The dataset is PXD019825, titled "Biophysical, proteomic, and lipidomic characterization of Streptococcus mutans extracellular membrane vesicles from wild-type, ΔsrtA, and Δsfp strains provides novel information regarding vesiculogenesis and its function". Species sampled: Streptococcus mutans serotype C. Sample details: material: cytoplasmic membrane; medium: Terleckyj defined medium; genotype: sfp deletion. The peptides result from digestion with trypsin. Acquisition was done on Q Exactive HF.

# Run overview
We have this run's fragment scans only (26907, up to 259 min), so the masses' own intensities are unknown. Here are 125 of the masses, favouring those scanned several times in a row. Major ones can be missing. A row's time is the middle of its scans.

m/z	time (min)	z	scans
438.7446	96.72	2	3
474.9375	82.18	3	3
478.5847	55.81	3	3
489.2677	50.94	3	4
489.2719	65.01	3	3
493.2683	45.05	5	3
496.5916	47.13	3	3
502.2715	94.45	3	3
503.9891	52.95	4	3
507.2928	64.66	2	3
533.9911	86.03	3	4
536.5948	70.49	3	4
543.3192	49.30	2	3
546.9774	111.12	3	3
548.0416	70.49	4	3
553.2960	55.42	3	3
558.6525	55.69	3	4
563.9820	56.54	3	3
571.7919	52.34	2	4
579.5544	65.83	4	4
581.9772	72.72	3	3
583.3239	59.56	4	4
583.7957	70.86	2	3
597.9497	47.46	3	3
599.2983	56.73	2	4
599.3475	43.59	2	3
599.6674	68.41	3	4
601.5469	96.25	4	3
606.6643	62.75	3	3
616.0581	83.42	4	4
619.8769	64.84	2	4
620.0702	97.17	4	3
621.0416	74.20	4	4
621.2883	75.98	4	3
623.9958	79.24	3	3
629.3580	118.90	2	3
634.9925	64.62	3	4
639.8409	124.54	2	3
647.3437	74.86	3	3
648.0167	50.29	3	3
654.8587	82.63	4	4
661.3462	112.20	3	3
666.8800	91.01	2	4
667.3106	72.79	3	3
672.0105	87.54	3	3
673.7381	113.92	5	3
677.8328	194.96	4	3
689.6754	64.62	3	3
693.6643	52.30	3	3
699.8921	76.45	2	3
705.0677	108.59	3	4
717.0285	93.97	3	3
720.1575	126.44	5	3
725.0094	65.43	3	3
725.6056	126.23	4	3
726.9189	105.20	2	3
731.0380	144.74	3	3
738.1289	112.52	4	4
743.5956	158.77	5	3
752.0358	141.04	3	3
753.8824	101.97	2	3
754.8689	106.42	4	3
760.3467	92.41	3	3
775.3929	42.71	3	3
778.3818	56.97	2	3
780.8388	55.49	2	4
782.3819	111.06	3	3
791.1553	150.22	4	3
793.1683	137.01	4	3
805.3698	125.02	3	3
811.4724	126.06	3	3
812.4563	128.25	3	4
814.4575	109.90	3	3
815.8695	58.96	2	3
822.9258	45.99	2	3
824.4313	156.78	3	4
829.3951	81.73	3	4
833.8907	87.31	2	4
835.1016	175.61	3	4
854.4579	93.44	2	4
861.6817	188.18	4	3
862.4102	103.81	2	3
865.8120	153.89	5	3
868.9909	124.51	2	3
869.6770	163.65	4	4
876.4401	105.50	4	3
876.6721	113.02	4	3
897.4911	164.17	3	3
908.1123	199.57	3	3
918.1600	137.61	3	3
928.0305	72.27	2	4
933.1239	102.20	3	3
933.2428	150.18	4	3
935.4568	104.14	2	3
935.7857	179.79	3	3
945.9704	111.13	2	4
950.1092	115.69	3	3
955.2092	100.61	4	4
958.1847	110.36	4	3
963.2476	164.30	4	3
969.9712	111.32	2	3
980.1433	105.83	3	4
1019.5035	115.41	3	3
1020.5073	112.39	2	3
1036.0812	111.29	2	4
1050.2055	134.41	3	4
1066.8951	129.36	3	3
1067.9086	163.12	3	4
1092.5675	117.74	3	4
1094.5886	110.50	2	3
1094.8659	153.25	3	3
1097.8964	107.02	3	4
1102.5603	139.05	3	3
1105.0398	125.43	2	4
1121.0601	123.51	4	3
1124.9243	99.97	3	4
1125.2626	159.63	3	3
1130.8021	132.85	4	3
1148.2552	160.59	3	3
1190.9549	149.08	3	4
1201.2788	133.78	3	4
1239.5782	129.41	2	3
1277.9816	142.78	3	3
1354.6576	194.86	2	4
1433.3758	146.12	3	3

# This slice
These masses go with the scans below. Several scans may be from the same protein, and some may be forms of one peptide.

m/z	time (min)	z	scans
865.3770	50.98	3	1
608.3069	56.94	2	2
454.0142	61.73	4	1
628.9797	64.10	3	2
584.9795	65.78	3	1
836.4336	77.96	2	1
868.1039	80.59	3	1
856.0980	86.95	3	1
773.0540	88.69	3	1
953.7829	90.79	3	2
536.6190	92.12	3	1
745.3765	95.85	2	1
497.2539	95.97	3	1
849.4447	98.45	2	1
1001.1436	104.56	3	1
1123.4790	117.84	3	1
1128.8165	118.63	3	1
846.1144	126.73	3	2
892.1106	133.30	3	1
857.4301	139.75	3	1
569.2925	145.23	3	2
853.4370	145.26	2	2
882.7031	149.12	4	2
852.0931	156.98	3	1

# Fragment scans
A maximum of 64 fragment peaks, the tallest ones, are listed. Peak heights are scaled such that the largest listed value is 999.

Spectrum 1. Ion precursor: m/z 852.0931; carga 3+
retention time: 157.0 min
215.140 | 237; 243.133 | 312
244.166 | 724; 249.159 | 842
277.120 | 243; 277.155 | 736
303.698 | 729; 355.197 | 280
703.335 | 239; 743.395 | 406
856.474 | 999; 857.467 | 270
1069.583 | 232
First choice: LYFEPLTFEDVMNVIELEQPK
Match confidence: 0.90
Could also be: none
From: Carbamoyl phosphate synthase large chain (carB, Q8DUP3)
Annotation: {"215.140": "internal-LT", "243.133": "internal-IE", "244.166": "y2", "249.159": "a2", "277.120": "internal-FE", "277.155": "b2", "355.197": "y3-NH3", "743.395": "y6", "856.474": "y7", "1069.583": "y9"}

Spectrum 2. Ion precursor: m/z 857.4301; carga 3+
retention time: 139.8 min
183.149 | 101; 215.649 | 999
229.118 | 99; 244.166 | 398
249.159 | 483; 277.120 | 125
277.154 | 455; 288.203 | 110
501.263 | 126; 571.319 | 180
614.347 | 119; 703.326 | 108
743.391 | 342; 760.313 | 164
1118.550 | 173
Relative to scan 1, the neutral mass is about 16.01 Da heavier. The peaks in common include scan 1's b2, y2 and y6.
First choice: LYFEPLTFEDVM(ox)NVIELEQPK
Match confidence: 0.90
Could also be: none
From: Carbamoyl phosphate synthase large chain (carB, Q8DUP3)
Annotation: {"244.166": "y2", "249.159": "a2", "277.120": "internal-FE", "277.154": "b2", "501.263": "y4", "614.347": "y5", "703.326": "internal-PLTFED", "743.391": "y6"}

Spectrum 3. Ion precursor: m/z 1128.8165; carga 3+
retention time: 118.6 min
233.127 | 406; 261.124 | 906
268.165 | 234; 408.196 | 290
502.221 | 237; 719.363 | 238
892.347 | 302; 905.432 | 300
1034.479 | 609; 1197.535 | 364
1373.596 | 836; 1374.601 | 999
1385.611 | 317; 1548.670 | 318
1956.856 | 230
First choice: M(ox)VDTC(cam)AAEFESATPYFYSTYEWENESIK
Match confidence: 0.60
Could also be: none
From: Carbamoyl phosphate synthase large chain (carB, Q8DUP3), if the peptide is right
Annotation: {"719.363": "y6", "905.432": "y7", "1034.479": "y8", "1197.535": "y9", "1385.611": "y11", "1548.670": "y12"}

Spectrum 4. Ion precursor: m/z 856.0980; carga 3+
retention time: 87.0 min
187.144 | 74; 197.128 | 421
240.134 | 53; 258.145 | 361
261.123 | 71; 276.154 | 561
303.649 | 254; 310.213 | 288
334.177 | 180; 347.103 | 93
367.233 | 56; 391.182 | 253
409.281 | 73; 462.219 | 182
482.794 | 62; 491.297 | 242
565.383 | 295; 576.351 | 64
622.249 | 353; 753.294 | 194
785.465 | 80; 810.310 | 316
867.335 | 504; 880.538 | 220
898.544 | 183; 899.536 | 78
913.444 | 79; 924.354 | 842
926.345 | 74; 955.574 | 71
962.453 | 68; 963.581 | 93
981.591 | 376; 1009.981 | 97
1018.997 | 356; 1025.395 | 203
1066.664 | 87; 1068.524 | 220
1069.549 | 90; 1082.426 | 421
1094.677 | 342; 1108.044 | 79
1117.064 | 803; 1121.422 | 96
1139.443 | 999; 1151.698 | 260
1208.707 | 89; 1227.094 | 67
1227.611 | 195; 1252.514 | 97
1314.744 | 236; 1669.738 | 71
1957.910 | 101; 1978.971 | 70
First choice: IGYPVIVRPAFTLGGTGGGMC(cam)ADEK
Match confidence: 0.99
Could also be: none
From: Carbamoyl phosphate synthase large chain (carB, Q8DUP3)
Annotation: {"197.128": "internal-PV", "258.145": "y2-H2O", "261.123": "internal-YP", "276.154": "y2", "310.213": "internal-PVI", "334.177": "b3", "347.103": "internal-C(cam)AD", "391.182": "y3", "409.281": "internal-PVIV", "462.219": "y4", "565.383": "internal-PVIVR", "622.249": "y5", "753.294": "y6", "810.310": "y7", "867.335": "y8", "880.538": "b8-H2O", "898.544": "b8", "924.354": "y9", "962.453": "y19^2", "1009.981": "y20-H2O^2", "1018.997": "y20^2", "1025.395": "y10", "1068.524": "y21^2", "1082.426": "y11", "1108.044": "y22-H2O^2", "1117.064": "y22^2", "1121.422": "y12-H2O", "1139.443": "y12", "1227.094": "y24^2", "1252.514": "y13", "1314.744": "b12"}

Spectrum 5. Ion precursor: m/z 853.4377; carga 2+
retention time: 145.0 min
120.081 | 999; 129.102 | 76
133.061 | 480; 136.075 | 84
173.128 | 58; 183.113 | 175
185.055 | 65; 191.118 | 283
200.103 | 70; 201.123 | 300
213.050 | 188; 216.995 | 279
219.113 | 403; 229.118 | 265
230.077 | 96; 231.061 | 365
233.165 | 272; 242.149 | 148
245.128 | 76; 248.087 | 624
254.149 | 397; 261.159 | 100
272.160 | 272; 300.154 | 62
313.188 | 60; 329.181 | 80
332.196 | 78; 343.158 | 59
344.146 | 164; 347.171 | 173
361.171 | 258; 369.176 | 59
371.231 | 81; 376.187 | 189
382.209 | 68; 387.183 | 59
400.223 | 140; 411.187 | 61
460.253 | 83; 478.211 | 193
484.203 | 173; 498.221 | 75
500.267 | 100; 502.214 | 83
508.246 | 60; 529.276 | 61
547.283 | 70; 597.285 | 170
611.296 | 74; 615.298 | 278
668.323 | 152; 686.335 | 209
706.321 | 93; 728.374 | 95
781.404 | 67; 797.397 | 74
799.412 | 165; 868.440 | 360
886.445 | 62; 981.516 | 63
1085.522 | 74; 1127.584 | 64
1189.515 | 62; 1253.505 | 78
First choice: ISAVEDLASLQAFLDN
Match confidence: 0.99
Could also be: none
From: Malonyl CoA-acyl carrier protein transacylase (fabD, Q8CWW8)
Annotation: {"120.081": "immonium F", "133.061": "y1", "173.128": "a2", "183.113": "b2-H2O", "191.118": "internal-AF-CO", "200.103": "internal-QA", "201.123": "b2", "219.113": "internal-AF", "229.118": "internal-VE", "230.077": "y2-H2O", "231.061": "y2-NH3", "233.165": "internal-FL-CO", "242.149": "internal-LQ", "248.087": "y2", "254.149": "b3-H2O", "261.159": "internal-FL", "272.160": "b3", "300.154": "internal-AVE", "313.188": "internal-LQA", "329.181": "internal-SLQ", "332.196": "internal-AFL", "343.158": "y3-H2O", "344.146": "y3-NH3", "347.171": "internal-QAF", "361.171": "y3", "371.231": "b4", "376.187": "internal-FLD", "460.253": "internal-LQAF", "500.267": "b5", "508.246": "y4", "597.285": "b6-H2O", "615.298": "b6", "728.374": "b7", "781.404": "b8-H2O", "799.412": "b8", "868.440": "b9-H2O", "886.445": "b9", "981.516": "b10-H2O", "1127.584": "b11"}

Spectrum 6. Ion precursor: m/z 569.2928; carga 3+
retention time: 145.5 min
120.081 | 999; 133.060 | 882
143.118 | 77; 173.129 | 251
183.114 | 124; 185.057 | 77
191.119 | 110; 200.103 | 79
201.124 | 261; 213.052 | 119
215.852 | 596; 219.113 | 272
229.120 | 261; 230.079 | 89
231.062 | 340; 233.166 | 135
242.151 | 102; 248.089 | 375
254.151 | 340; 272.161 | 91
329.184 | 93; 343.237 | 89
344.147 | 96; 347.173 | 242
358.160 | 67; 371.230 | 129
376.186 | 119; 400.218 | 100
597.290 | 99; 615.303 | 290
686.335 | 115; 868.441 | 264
Same neutral mass as scan 5, in a different charge state and at about the same time. The peaks in common include that scan's b2, b3, b4, b6, y1 and y2.
First choice: ISAVEDLASLQAFLDN
Match confidence: 0.90
Could also be: none
From: Malonyl CoA-acyl carrier protein transacylase (fabD, Q8CWW8)
Annotation: {"120.081": "immonium F", "133.060": "y1", "173.129": "a2", "183.114": "b2-H2O", "191.119": "internal-AF-CO", "200.103": "internal-QA", "201.124": "b2", "219.113": "internal-AF", "229.120": "internal-VE", "230.079": "y2-H2O", "231.062": "y2-NH3", "242.151": "internal-LQ", "248.089": "y2", "254.151": "b3-H2O", "272.161": "b3", "329.184": "internal-SLQ", "343.237": "a4", "344.147": "y3-NH3", "347.173": "internal-QAF", "358.160": "internal-EDL", "371.230": "b4", "376.186": "internal-FLD", "400.218": "internal-ASLQ", "597.290": "b6-H2O", "615.303": "b6", "868.441": "b9-H2O"}

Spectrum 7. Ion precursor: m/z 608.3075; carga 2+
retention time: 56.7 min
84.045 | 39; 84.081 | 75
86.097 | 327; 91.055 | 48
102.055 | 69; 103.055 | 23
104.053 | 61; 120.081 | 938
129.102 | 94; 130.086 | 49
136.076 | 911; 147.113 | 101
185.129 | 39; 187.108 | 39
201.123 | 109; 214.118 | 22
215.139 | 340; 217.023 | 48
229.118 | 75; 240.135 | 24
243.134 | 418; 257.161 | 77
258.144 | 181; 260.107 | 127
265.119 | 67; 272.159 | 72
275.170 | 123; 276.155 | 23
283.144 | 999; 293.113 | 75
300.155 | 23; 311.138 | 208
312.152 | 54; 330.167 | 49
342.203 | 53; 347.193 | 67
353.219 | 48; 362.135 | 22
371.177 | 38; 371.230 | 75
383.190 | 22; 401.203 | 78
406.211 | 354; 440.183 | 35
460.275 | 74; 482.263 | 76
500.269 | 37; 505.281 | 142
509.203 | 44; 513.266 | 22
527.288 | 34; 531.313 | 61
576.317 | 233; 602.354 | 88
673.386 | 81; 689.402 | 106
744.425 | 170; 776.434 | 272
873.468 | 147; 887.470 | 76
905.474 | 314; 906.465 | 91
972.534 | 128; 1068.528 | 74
First choice: FYESIAVMQK
Match confidence: 0.99
Could also be: none
From: Malonyl CoA-acyl carrier protein transacylase (fabD, Q8CWW8)
Annotation: {"84.045": "immonium E-H2O", "84.081": "immonium K-NH3", "86.097": "immonium L/I", "102.055": "immonium E", "104.053": "immonium M", "120.081": "immonium F", "129.102": "y1-H2O", "130.086": "y1-NH3", "136.076": "immonium Y", "147.113": "y1", "185.129": "internal-IA", "201.123": "internal-SI", "257.161": "y2-H2O", "258.144": "y2-NH3", "260.107": "internal-MQ", "265.119": "internal-YE-CO", "272.159": "internal-SIA", "275.170": "y2", "283.144": "a2", "293.113": "internal-YE", "311.138": "b2", "330.167": "internal-ESI", "371.230": "internal-SIAV", "401.203": "internal-ESIA", "406.211": "y3", "440.183": "b3", "505.281": "y4", "509.203": "b4-H2O", "576.317": "y5", "689.402": "y6", "776.434": "y7", "887.470": "y8-H2O", "905.474": "y8", "1068.528": "y9"}

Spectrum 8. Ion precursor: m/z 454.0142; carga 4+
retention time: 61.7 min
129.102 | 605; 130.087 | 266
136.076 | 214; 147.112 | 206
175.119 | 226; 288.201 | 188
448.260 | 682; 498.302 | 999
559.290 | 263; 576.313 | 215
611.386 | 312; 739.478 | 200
First choice: RLLDIKPSSNLQGMIK
Match confidence: 0.90
Could also be: none
From: Protein DltD (dlt4, Q7BU39)
Annotation: {"129.102": "y1-H2O", "130.087": "y1-NH3", "147.112": "y1", "448.260": "y4", "498.302": "b4", "559.290": "y5-NH3", "576.313": "y5", "611.386": "b5", "739.478": "b6"}

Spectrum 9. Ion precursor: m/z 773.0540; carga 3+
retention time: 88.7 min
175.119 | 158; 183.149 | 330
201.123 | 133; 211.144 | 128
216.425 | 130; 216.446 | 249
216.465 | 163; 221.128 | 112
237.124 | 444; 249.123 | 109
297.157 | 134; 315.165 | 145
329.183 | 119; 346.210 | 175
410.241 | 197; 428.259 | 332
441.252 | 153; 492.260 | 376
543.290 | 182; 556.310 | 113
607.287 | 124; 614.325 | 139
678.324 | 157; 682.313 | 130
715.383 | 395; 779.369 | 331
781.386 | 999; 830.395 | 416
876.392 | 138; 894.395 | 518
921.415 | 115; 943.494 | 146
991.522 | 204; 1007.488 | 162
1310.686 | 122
First choice: SSAIEHGVPLFTALDTADAM(ox)VR
Match confidence: 0.90
Could also be: none
From: Carbamoyl phosphate synthase large chain (carB, Q8DUP3)
Annotation: {"175.119": "y1", "183.149": "internal-PL-CO", "211.144": "internal-PL", "221.128": "internal-FT-CO", "249.123": "internal-FT", "428.259": "y4-CH4SO", "492.260": "y4", "543.290": "y5-CH4SO", "607.287": "y5", "614.325": "y6-CH4SO", "678.324": "y6", "682.313": "b7", "779.369": "y7", "781.386": "b8", "830.395": "y8-CH4SO", "876.392": "y8-H2O", "894.395": "y8", "991.522": "b10", "1007.488": "y9", "1310.686": "b13"}

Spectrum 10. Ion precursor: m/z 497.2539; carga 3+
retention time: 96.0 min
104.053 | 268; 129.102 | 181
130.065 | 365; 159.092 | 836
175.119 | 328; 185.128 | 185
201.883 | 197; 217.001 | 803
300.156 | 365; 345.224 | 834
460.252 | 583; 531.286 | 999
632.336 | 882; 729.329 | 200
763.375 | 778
First choice: IADIWQMTADAVR
Match confidence: 0.99
Could also be: none
From: Carbamoyl phosphate synthase large chain (carB, Q8DUP3)
Annotation: {"104.053": "immonium M", "159.092": "immonium W", "175.119": "y1", "185.128": "b2", "300.156": "b3", "345.224": "y3", "460.252": "y4", "531.286": "y5", "632.336": "y6", "763.375": "y7"}

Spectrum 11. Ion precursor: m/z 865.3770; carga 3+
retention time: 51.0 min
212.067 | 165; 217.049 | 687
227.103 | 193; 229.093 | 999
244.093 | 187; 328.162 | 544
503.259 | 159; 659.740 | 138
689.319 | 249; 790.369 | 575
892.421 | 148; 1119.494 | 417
First choice: NNVPEWSNQDYQNNTTADEQAR
Match confidence: 0.90
Could also be: none
From: DnaD domain protein (IGS65_009010, A0AAX1K375)
Annotation: {"212.067": "b2-NH3", "227.103": "internal-PE", "229.093": "b2", "244.093": "internal-QD", "328.162": "b3", "503.259": "y4", "689.319": "y6", "790.369": "y7", "1119.494": "y10"}

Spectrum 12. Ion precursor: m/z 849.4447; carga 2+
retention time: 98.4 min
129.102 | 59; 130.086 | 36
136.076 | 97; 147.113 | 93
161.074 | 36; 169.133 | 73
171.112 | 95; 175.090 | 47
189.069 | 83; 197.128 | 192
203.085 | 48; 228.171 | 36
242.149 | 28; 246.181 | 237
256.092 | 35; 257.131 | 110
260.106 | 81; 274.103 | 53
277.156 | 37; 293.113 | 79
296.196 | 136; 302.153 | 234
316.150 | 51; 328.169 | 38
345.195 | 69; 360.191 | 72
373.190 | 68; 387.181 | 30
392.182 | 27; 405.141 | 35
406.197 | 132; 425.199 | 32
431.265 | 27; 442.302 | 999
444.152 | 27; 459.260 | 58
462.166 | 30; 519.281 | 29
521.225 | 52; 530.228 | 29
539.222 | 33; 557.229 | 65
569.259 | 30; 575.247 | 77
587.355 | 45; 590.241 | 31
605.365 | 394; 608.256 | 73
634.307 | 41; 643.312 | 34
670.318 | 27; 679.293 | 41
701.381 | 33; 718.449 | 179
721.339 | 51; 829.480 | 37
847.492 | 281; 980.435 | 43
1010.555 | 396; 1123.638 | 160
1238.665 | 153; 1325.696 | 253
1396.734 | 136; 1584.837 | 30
First choice: LGMASDLYEIYPVVK
Match confidence: 0.99
Could also be: none
From: Malonyl CoA-acyl carrier protein transacylase (fabD, Q8CWW8)
Annotation: {"129.102": "y1-H2O", "130.086": "y1-NH3", "136.076": "immonium Y", "147.113": "y1", "161.074": "internal-GM-CO", "169.133": "internal-PV-CO", "171.112": "b2", "175.090": "internal-MA-CO", "189.069": "internal-GM", "197.128": "internal-PV", "203.085": "internal-MA", "228.171": "y2-H2O", "246.181": "y2", "256.092": "internal-ASD-H2O", "260.106": "internal-GMA", "274.103": "internal-ASD", "277.156": "internal-LY", "293.113": "internal-YE", "296.196": "internal-PVV", "302.153": "b3", "316.150": "internal-SDL", "345.195": "a4", "360.191": "internal-YPV", "373.190": "b4", "392.182": "internal-DLY", "405.141": "internal-MASD", "406.197": "internal-LYE", "442.302": "y4", "459.260": "internal-YPVV", "519.281": "internal-LYEI", "521.225": "internal-DLYE", "569.259": "internal-YEIY", "575.247": "b6", "605.365": "y5", "670.318": "b7-H2O", "718.449": "y6", "829.480": "y7-H2O", "847.492": "y7", "980.435": "b9", "1010.555": "y8", "1123.638": "y9", "1238.665": "y10", "1325.696": "y11", "1396.734": "y12"}

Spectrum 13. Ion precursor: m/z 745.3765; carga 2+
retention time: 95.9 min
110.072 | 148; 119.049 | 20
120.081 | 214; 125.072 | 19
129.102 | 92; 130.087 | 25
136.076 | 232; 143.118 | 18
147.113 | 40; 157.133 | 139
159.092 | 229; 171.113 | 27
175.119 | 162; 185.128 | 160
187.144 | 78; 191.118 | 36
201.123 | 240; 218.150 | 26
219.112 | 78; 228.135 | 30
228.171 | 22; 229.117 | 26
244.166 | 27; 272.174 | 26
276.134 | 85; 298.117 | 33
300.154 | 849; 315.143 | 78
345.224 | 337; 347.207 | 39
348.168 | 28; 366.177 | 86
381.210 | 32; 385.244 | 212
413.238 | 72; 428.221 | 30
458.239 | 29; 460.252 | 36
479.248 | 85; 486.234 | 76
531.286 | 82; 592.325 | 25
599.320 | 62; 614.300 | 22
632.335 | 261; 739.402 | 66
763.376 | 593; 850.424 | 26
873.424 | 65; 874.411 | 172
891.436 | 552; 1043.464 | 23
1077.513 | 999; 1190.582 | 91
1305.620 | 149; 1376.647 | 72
The same neutral mass as scan 10, at another charge and at about the same time. The peaks in common include scan 10's b2, b3, y1, y3, y4, y5, y6 and y7.
First choice: IADIWQMTADAVR
Match confidence: 0.99
Could also be: none
From: Carbamoyl phosphate synthase large chain (carB, Q8DUP3)
Annotation: {"143.118": "internal-AV-CO", "157.133": "a2", "159.092": "immonium W", "171.113": "internal-AV", "175.119": "y1", "185.128": "b2", "201.123": "internal-DI-CO", "229.117": "internal-DI", "300.154": "b3", "315.143": "internal-WQ", "345.224": "y3", "385.244": "a4", "413.238": "b4", "460.252": "y4", "486.234": "internal-ADIW", "531.286": "y5", "599.320": "b5", "632.335": "y6", "763.376": "y7", "873.424": "y8-H2O", "874.411": "y8-NH3", "891.436": "y8", "1077.513": "y9", "1190.582": "y10", "1305.620": "y11", "1376.647": "y12"}

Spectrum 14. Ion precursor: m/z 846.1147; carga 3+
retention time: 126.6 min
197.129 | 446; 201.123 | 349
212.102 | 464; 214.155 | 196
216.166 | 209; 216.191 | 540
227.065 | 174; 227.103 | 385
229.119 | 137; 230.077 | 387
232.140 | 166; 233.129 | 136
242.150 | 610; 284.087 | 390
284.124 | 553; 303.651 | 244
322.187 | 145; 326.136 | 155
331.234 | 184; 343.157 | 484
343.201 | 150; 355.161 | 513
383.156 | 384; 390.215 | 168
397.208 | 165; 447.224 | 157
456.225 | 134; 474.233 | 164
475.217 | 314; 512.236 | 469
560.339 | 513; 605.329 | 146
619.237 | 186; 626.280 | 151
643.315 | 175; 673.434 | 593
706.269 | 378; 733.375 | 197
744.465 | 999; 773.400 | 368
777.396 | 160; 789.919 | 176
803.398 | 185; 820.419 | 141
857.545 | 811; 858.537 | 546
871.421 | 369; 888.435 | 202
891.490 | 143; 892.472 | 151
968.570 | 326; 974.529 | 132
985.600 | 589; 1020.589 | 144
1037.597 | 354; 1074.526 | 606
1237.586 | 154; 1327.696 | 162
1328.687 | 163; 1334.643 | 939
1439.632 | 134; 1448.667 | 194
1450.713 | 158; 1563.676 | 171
First choice: QLSYLQSPEYNDLQLALTQLAK
Match confidence: 0.90
Could also be: none
From: Protein DltD (dlt4, Q7BU39)
Annotation: {"201.123": "y2-NH3", "214.155": "a2", "242.150": "b2", "331.234": "y3", "474.233": "b4-H2O", "475.217": "b4-NH3", "560.339": "y5", "605.329": "b5", "619.237": "internal-PEYND", "744.465": "y7", "803.398": "b7-NH3", "820.419": "b7", "857.545": "y8", "968.570": "y9-NH3", "985.600": "y9"}

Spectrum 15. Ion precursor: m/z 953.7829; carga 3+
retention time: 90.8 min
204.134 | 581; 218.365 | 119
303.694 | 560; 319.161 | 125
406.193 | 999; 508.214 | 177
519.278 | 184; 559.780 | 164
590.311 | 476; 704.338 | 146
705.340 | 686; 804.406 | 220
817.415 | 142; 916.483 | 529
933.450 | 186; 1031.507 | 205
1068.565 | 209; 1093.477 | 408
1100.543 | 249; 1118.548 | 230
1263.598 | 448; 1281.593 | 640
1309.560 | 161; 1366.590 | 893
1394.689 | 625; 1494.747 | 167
First choice: ASPDHPVLVDSYLVGSEC(cam)EVDAISDGK
Match confidence: 0.99
Could also be: none
From: Carbamoyl phosphate synthase large chain (carB, Q8DUP3)
Annotation: {"204.134": "y2", "319.161": "y3", "406.193": "y4", "508.214": "b5", "519.278": "y5", "559.780": "b11^2", "590.311": "y6", "704.338": "b7", "705.340": "y7", "804.406": "y8", "817.415": "b8", "916.483": "b9", "933.450": "y9", "1031.507": "b10", "1093.477": "y10", "1100.543": "b11-H2O", "1118.548": "b11", "1263.598": "b12-H2O", "1281.593": "b12", "1309.560": "y12", "1366.590": "y13", "1394.689": "b13"}

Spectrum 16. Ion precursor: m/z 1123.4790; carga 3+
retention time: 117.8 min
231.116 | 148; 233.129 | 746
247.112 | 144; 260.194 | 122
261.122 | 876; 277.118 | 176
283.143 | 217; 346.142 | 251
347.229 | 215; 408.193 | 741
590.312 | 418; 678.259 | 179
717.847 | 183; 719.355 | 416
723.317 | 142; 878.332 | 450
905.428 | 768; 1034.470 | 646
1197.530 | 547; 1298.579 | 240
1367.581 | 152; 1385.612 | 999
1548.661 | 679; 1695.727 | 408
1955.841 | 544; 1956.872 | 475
First choice: MVDTC(cam)AAEFESATPYFYSTYEWENESIK
Match confidence: 0.99
Could also be: none
From: Carbamoyl phosphate synthase large chain (carB, Q8DUP3)
Annotation: {"231.116": "b2", "233.129": "internal-PY-CO", "260.194": "y2", "261.122": "internal-PY", "277.118": "internal-EF", "346.142": "b3", "347.229": "y3", "590.312": "y5", "678.259": "b6", "719.355": "y6", "878.332": "b8", "905.428": "y7", "1034.470": "y8", "1197.530": "y9", "1298.579": "y10", "1367.581": "y11-H2O", "1385.612": "y11", "1548.661": "y12", "1695.727": "y13", "1955.841": "y15"}

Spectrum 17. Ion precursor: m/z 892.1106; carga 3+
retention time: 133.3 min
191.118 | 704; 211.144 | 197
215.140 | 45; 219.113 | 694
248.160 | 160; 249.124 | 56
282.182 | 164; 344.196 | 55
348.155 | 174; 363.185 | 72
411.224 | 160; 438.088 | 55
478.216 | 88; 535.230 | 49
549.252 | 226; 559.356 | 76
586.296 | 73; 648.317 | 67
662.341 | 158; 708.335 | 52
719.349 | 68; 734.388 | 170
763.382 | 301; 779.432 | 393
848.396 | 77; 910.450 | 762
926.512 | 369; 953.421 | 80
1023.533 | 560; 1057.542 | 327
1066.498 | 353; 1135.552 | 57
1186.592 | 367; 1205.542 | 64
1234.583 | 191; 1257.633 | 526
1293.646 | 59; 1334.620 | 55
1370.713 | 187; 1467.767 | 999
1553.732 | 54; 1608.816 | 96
First choice: AFEASYFHLPAFGNVIFTIADDTK
Match confidence: 0.99
Could also be: none
From: Carbamoyl phosphate synthase large chain (carB, Q8DUP3)
Annotation: {"191.118": "a2", "211.144": "internal-LP", "215.140": "internal-TI", "219.113": "b2", "248.160": "y2", "249.124": "internal-FT", "282.182": "internal-LPA", "348.155": "b3", "363.185": "y3", "478.216": "y4", "535.230": "internal-SYFH", "549.252": "y5", "586.296": "internal-PAFGNV", "662.341": "y6", "763.382": "y7", "910.450": "y8", "953.421": "b8", "1023.533": "y9", "1066.498": "b9", "1234.583": "b11", "1293.646": "y12", "1608.816": "y15"}

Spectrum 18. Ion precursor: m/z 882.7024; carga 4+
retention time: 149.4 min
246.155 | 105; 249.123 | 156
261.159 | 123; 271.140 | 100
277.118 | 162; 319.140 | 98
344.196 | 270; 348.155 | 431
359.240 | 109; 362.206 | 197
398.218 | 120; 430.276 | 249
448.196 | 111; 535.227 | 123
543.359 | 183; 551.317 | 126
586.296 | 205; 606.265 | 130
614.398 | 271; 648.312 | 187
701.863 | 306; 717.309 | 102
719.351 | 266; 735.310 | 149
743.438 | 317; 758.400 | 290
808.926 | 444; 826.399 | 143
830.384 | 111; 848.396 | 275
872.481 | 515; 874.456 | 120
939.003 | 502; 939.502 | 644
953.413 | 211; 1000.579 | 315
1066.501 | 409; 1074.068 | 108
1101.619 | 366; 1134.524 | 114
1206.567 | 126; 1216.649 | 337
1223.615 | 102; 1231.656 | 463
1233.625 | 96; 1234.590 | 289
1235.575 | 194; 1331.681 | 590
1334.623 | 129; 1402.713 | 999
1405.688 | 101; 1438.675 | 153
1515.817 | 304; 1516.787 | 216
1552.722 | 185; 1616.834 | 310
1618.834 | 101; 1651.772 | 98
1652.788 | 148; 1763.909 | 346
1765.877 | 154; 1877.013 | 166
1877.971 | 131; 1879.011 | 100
Relative to scan 17, this peptide measures about 853.47 Da heavier. Recurring here: scan 17's b3, b8, b9 and b11. Shifted by that mass: scan 17's y2 to 1101.619 (y10 here), y3 to 1216.649 (y11 here), y4 to 1331.681 (y12 here), y5 to 1402.713 (y13 here), y6 to 1515.817 (y14 here).
First choice: AFEASYFHLPAFGNVIFTIADDTKEEALALAR
Match confidence: 0.99
Could also be: none
From: Carbamoyl phosphate synthase large chain (carB, Q8DUP3)
Annotation: {"246.155": "y2", "249.123": "internal-FT", "261.159": "internal-IF", "271.140": "internal-GNV", "277.118": "internal-FE", "319.140": "internal-FGN", "344.196": "internal-IFT-H2O", "348.155": "b3", "359.240": "y3", "362.206": "internal-IFT", "398.218": "internal-FHL", "430.276": "y4", "448.196": "internal-YFH", "535.227": "internal-SYFH", "543.359": "y5", "551.317": "y10^2", "586.296": "internal-PAFGNV", "614.398": "y6", "701.863": "y13^2", "743.438": "y7", "758.400": "y14^2", "808.926": "y15^2", "826.399": "b15^2", "872.481": "y8", "939.003": "y17^2", "939.502": "y17^2 iso1", "953.413": "b8", "1000.579": "y9", "1066.501": "b9", "1074.068": "y20^2", "1101.619": "y10", "1216.649": "y11", "1231.656": "y23^2", "1234.590": "b11", "1331.681": "y12", "1402.713": "y13", "1438.675": "b13", "1515.817": "y14", "1552.722": "b14", "1616.834": "y15", "1651.772": "b15", "1652.788": "b15 iso1", "1763.909": "y16", "1877.013": "y17"}

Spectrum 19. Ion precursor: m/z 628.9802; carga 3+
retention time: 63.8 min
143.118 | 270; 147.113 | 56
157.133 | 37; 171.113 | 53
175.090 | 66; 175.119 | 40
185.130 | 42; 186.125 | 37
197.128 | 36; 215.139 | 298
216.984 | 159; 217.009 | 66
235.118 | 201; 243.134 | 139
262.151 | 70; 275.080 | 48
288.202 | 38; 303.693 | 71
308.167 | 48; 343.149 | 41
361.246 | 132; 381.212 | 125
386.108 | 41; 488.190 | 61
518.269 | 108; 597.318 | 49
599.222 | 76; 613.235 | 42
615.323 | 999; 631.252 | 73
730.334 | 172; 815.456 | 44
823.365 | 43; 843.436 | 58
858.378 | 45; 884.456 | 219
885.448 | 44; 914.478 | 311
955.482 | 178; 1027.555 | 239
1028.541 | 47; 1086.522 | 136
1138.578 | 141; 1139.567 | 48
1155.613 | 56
First choice: IEGGC(cam)NVQLALDPHSFK
Match confidence: 0.99
Could also be: none
From: Carbamoyl phosphate synthase large chain (carB, Q8DUP3)
Annotation: {"147.113": "y1", "157.133": "internal-LA-CO", "185.130": "internal-LA", "215.139": "a2", "235.118": "internal-PH", "243.134": "b2", "275.080": "internal-C(cam)N", "308.167": "y5^2", "381.212": "y3", "518.269": "y4", "597.318": "y5-H2O", "613.235": "b6-H2O", "615.323": "y5", "631.252": "b6", "843.436": "y7", "858.378": "b8", "914.478": "y8", "1027.555": "y9", "1155.613": "y10"}

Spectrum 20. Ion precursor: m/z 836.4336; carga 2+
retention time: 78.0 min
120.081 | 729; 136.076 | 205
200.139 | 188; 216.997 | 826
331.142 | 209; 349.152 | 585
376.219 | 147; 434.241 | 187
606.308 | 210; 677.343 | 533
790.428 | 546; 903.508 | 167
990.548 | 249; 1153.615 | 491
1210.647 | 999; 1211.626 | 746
First choice: FSNIGYSILATEGTAK
Match confidence: 0.99
Could also be: none
From: Carbamoyl phosphate synthase large chain (carB, Q8DUP3)
Annotation: {"120.081": "immonium F", "136.076": "immonium Y", "200.139": "y2-H2O", "331.142": "b3-H2O", "349.152": "b3", "376.219": "y4", "606.308": "y6", "677.343": "y7", "790.428": "y8", "903.508": "y9", "990.548": "y10", "1153.615": "y11", "1210.647": "y12"}

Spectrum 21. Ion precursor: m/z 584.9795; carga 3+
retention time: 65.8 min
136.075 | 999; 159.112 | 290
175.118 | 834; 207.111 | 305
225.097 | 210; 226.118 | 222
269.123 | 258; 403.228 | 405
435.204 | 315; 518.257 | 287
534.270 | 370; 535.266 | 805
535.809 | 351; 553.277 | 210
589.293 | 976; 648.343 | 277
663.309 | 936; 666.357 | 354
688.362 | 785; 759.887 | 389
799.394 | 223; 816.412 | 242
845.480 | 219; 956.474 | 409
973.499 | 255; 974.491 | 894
First choice: SHAGVTILGTQVADLDR
Match confidence: 0.99
Could also be: none
From: Carbamoyl phosphate synthase large chain (carB, Q8DUP3)
Annotation: {"175.118": "y1", "225.097": "b2", "403.228": "y3", "518.257": "y4", "535.266": "b6-H2O", "553.277": "b6", "589.293": "y5", "648.343": "b7-H2O", "666.357": "b7", "688.362": "y6", "799.394": "y7-NH3", "816.412": "y7", "956.474": "y9-H2O", "974.491": "y9"}

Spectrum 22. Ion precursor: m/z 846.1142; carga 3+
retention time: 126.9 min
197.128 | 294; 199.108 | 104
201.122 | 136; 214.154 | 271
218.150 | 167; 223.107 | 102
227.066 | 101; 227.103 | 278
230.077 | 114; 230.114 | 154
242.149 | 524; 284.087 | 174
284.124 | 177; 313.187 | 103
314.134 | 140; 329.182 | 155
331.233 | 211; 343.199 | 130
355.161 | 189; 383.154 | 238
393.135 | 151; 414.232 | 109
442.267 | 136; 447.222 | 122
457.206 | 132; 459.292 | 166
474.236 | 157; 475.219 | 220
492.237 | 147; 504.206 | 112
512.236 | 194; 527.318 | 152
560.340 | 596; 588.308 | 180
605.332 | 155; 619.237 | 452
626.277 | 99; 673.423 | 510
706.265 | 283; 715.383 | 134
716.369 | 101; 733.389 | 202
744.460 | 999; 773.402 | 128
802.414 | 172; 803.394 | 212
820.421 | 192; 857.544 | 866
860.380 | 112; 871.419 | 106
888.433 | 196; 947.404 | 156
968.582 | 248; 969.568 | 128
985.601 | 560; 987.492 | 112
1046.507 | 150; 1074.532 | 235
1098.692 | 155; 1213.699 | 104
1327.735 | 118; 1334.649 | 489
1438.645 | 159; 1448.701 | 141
Same precursor as scan 14 and at about the same time. Shared peaks include that scan's b2, b5, b7, y3, y5, y7, y8 and y9.
First choice: QLSYLQSPEYNDLQLALTQLAK
Match confidence: 0.99
Could also be: none
From: Protein DltD (dlt4, Q7BU39)
Annotation: {"199.108": "internal-PE-CO", "201.122": "y2-NH3", "214.154": "a2", "218.150": "y2", "227.103": "internal-PE", "230.077": "internal-ND", "230.114": "internal-TQ", "242.149": "b2", "313.187": "internal-QLA", "314.134": "internal-SPE", "329.182": "b3", "331.233": "y3", "343.199": "internal-LTQ", "414.232": "internal-ALTQ", "442.267": "y4-NH3", "459.292": "y4", "474.236": "b4-H2O", "475.219": "b4-NH3", "504.206": "internal-PEYN", "560.340": "y5", "588.308": "b5-NH3", "605.332": "b5", "619.237": "internal-PEYND", "673.423": "y6", "715.383": "b6-H2O", "733.389": "b6", "744.460": "y7", "802.414": "b7-H2O", "803.394": "b7-NH3", "820.421": "b7", "857.544": "y8", "968.582": "y9-NH3", "985.601": "y9", "1046.507": "b9", "1098.692": "y10", "1438.645": "b12"}

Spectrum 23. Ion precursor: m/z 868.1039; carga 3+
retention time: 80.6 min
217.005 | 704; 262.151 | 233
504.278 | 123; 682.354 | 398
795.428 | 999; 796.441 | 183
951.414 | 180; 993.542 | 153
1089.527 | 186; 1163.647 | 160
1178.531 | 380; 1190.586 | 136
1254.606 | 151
First choice: ERPDAILPTLGGQTGLNM(ox)AM(ox)ELSR
Match confidence: 0.90
Could also be: none
From: Carbamoyl phosphate synthase large chain (carB, Q8DUP3)
Annotation: {"262.151": "y2", "504.278": "y4", "682.354": "b6", "795.428": "b7", "993.542": "b9", "1163.647": "b11", "1190.586": "y11-CH4SO", "1254.606": "y11"}

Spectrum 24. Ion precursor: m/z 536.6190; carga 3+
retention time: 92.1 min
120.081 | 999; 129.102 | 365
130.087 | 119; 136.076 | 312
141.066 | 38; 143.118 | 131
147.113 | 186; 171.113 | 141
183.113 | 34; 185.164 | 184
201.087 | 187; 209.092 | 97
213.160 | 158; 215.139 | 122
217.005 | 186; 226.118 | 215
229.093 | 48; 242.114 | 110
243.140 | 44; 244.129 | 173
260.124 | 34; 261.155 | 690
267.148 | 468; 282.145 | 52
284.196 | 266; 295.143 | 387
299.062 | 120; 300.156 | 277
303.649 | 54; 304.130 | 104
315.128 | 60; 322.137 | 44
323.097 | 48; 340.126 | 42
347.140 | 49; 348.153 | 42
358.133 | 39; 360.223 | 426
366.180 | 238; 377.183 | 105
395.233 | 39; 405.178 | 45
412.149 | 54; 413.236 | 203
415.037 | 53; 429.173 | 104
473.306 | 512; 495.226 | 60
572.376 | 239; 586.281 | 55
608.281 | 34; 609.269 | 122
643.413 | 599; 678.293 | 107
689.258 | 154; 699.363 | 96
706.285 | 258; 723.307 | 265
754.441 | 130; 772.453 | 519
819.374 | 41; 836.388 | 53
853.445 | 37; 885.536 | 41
First choice: FFAENNLEAVLVNK
Match confidence: 0.99
Could also be: none
From: Carbamoyl phosphate synthase large chain (carB, Q8DUP3)
Annotation: {"120.081": "immonium F", "129.102": "y1-H2O", "130.087": "y1-NH3", "143.118": "internal-AV-CO", "147.113": "y1", "171.113": "internal-AV", "185.164": "internal-VL-CO", "201.087": "internal-AE", "213.160": "internal-VL", "229.093": "internal-NN", "244.129": "y2-NH3", "261.155": "y2", "267.148": "a2", "282.145": "internal-EAV-H2O", "284.196": "internal-AVL", "295.143": "b2", "300.156": "internal-EAV", "315.128": "internal-AEN", "340.126": "internal-ENN-H2O", "348.153": "internal-FAE", "358.133": "internal-ENN", "360.223": "y3", "366.180": "b3", "413.236": "internal-LEAV", "429.173": "internal-AENN", "473.306": "y4", "495.226": "b4", "572.376": "y5", "609.269": "b5", "643.413": "y6", "706.285": "b6-NH3", "723.307": "b6", "754.441": "y7-H2O", "772.453": "y7", "836.388": "b7", "885.536": "y8"}

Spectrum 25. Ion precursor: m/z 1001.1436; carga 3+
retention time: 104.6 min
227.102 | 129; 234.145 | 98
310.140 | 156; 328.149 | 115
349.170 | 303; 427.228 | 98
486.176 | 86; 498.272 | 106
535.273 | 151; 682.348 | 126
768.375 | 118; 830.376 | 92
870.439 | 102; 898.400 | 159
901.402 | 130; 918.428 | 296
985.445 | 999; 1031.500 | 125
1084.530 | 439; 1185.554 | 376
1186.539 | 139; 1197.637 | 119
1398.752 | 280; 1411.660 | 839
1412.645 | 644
First choice: AIQNAGYEAIIMNSNPETVSTDFSVSDK
Match confidence: 0.90
Could also be: none
From: Carbamoyl phosphate synthase large chain (carB, Q8DUP3)
Annotation: {"227.102": "internal-PE", "310.140": "internal-PET-H2O", "328.149": "internal-PET", "349.170": "y3", "427.228": "b4", "498.272": "b5", "535.273": "y5", "682.348": "y6", "830.376": "b8-NH3", "898.400": "y8", "901.402": "b9-NH3", "918.428": "b9", "985.445": "y9", "1031.500": "b10", "1084.530": "y10", "1185.554": "y11", "1411.660": "y13"}

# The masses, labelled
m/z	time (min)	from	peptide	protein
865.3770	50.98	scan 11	NNVPEWSNQDYQNNTTADEQAR	DnaD domain protein (A0AAX1K375)
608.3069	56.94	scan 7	FYESIAVMQK	fabD
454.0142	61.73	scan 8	RLLDIKPSSNLQGMIK	dlt4
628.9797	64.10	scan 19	IEGGC(cam)NVQLALDPHSFK	carB
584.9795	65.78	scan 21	SHAGVTILGTQVADLDR	carB
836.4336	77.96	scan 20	FSNIGYSILATEGTAK	carB
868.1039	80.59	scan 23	ERPDAILPTLGGQTGLNM(ox)AM(ox)ELSR	carB
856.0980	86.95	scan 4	IGYPVIVRPAFTLGGTGGGMC(cam)ADEK	carB
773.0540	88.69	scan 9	SSAIEHGVPLFTALDTADAM(ox)VR	carB
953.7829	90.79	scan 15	ASPDHPVLVDSYLVGSEC(cam)EVDAISDGK	carB
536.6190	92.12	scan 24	FFAENNLEAVLVNK	carB
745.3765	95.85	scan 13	IADIWQMTADAVR	carB
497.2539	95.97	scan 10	IADIWQMTADAVR	carB
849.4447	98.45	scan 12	LGMASDLYEIYPVVK	fabD
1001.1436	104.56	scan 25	AIQNAGYEAIIMNSNPETVSTDFSVSDK	carB
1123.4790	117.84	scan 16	MVDTC(cam)AAEFESATPYFYSTYEWENESIK	carB
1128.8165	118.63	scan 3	M(ox)VDTC(cam)AAEFESATPYFYSTYEWENESIK (uncertain)	carB, if the peptide is right
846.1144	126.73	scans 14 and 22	QLSYLQSPEYNDLQLALTQLAK	dlt4
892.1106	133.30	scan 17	AFEASYFHLPAFGNVIFTIADDTK	carB
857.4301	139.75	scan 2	LYFEPLTFEDVM(ox)NVIELEQPK	carB
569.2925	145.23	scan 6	ISAVEDLASLQAFLDN	fabD
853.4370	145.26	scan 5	ISAVEDLASLQAFLDN	fabD
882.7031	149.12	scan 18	AFEASYFHLPAFGNVIFTIADDTKEEALALAR	carB
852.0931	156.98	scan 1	LYFEPLTFEDVMNVIELEQPK	carB

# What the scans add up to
- Scans 1, 2, 4, 9, 10, 13, 15, 16, 17, 18, 19, 20, 21, 23, 24 and 25: 14 peptides of Carbamoyl phosphate synthase large chain (carB, Q8DUP3). These scans cover residues 81-104, 162-186, 277-293, 495-507, 521-548, 580-628, 647-663, 736-762, 924-955, 957-986 and 1026-1047 of its 1059 residues. Scan 3 may belong here too.
- Scans 5, 6, 7 and 12: 3 peptides of Malonyl CoA-acyl carrier protein transacylase (fabD, Q8CWW8). These scans cover residues 16-30, 254-263 and 291-306 of its 306 residues.
- Scans 8, 14 and 22: 2 peptides of Protein DltD (dlt4, Q7BU39). These scans cover residues 173-188 and 288-309 of its 421 residues.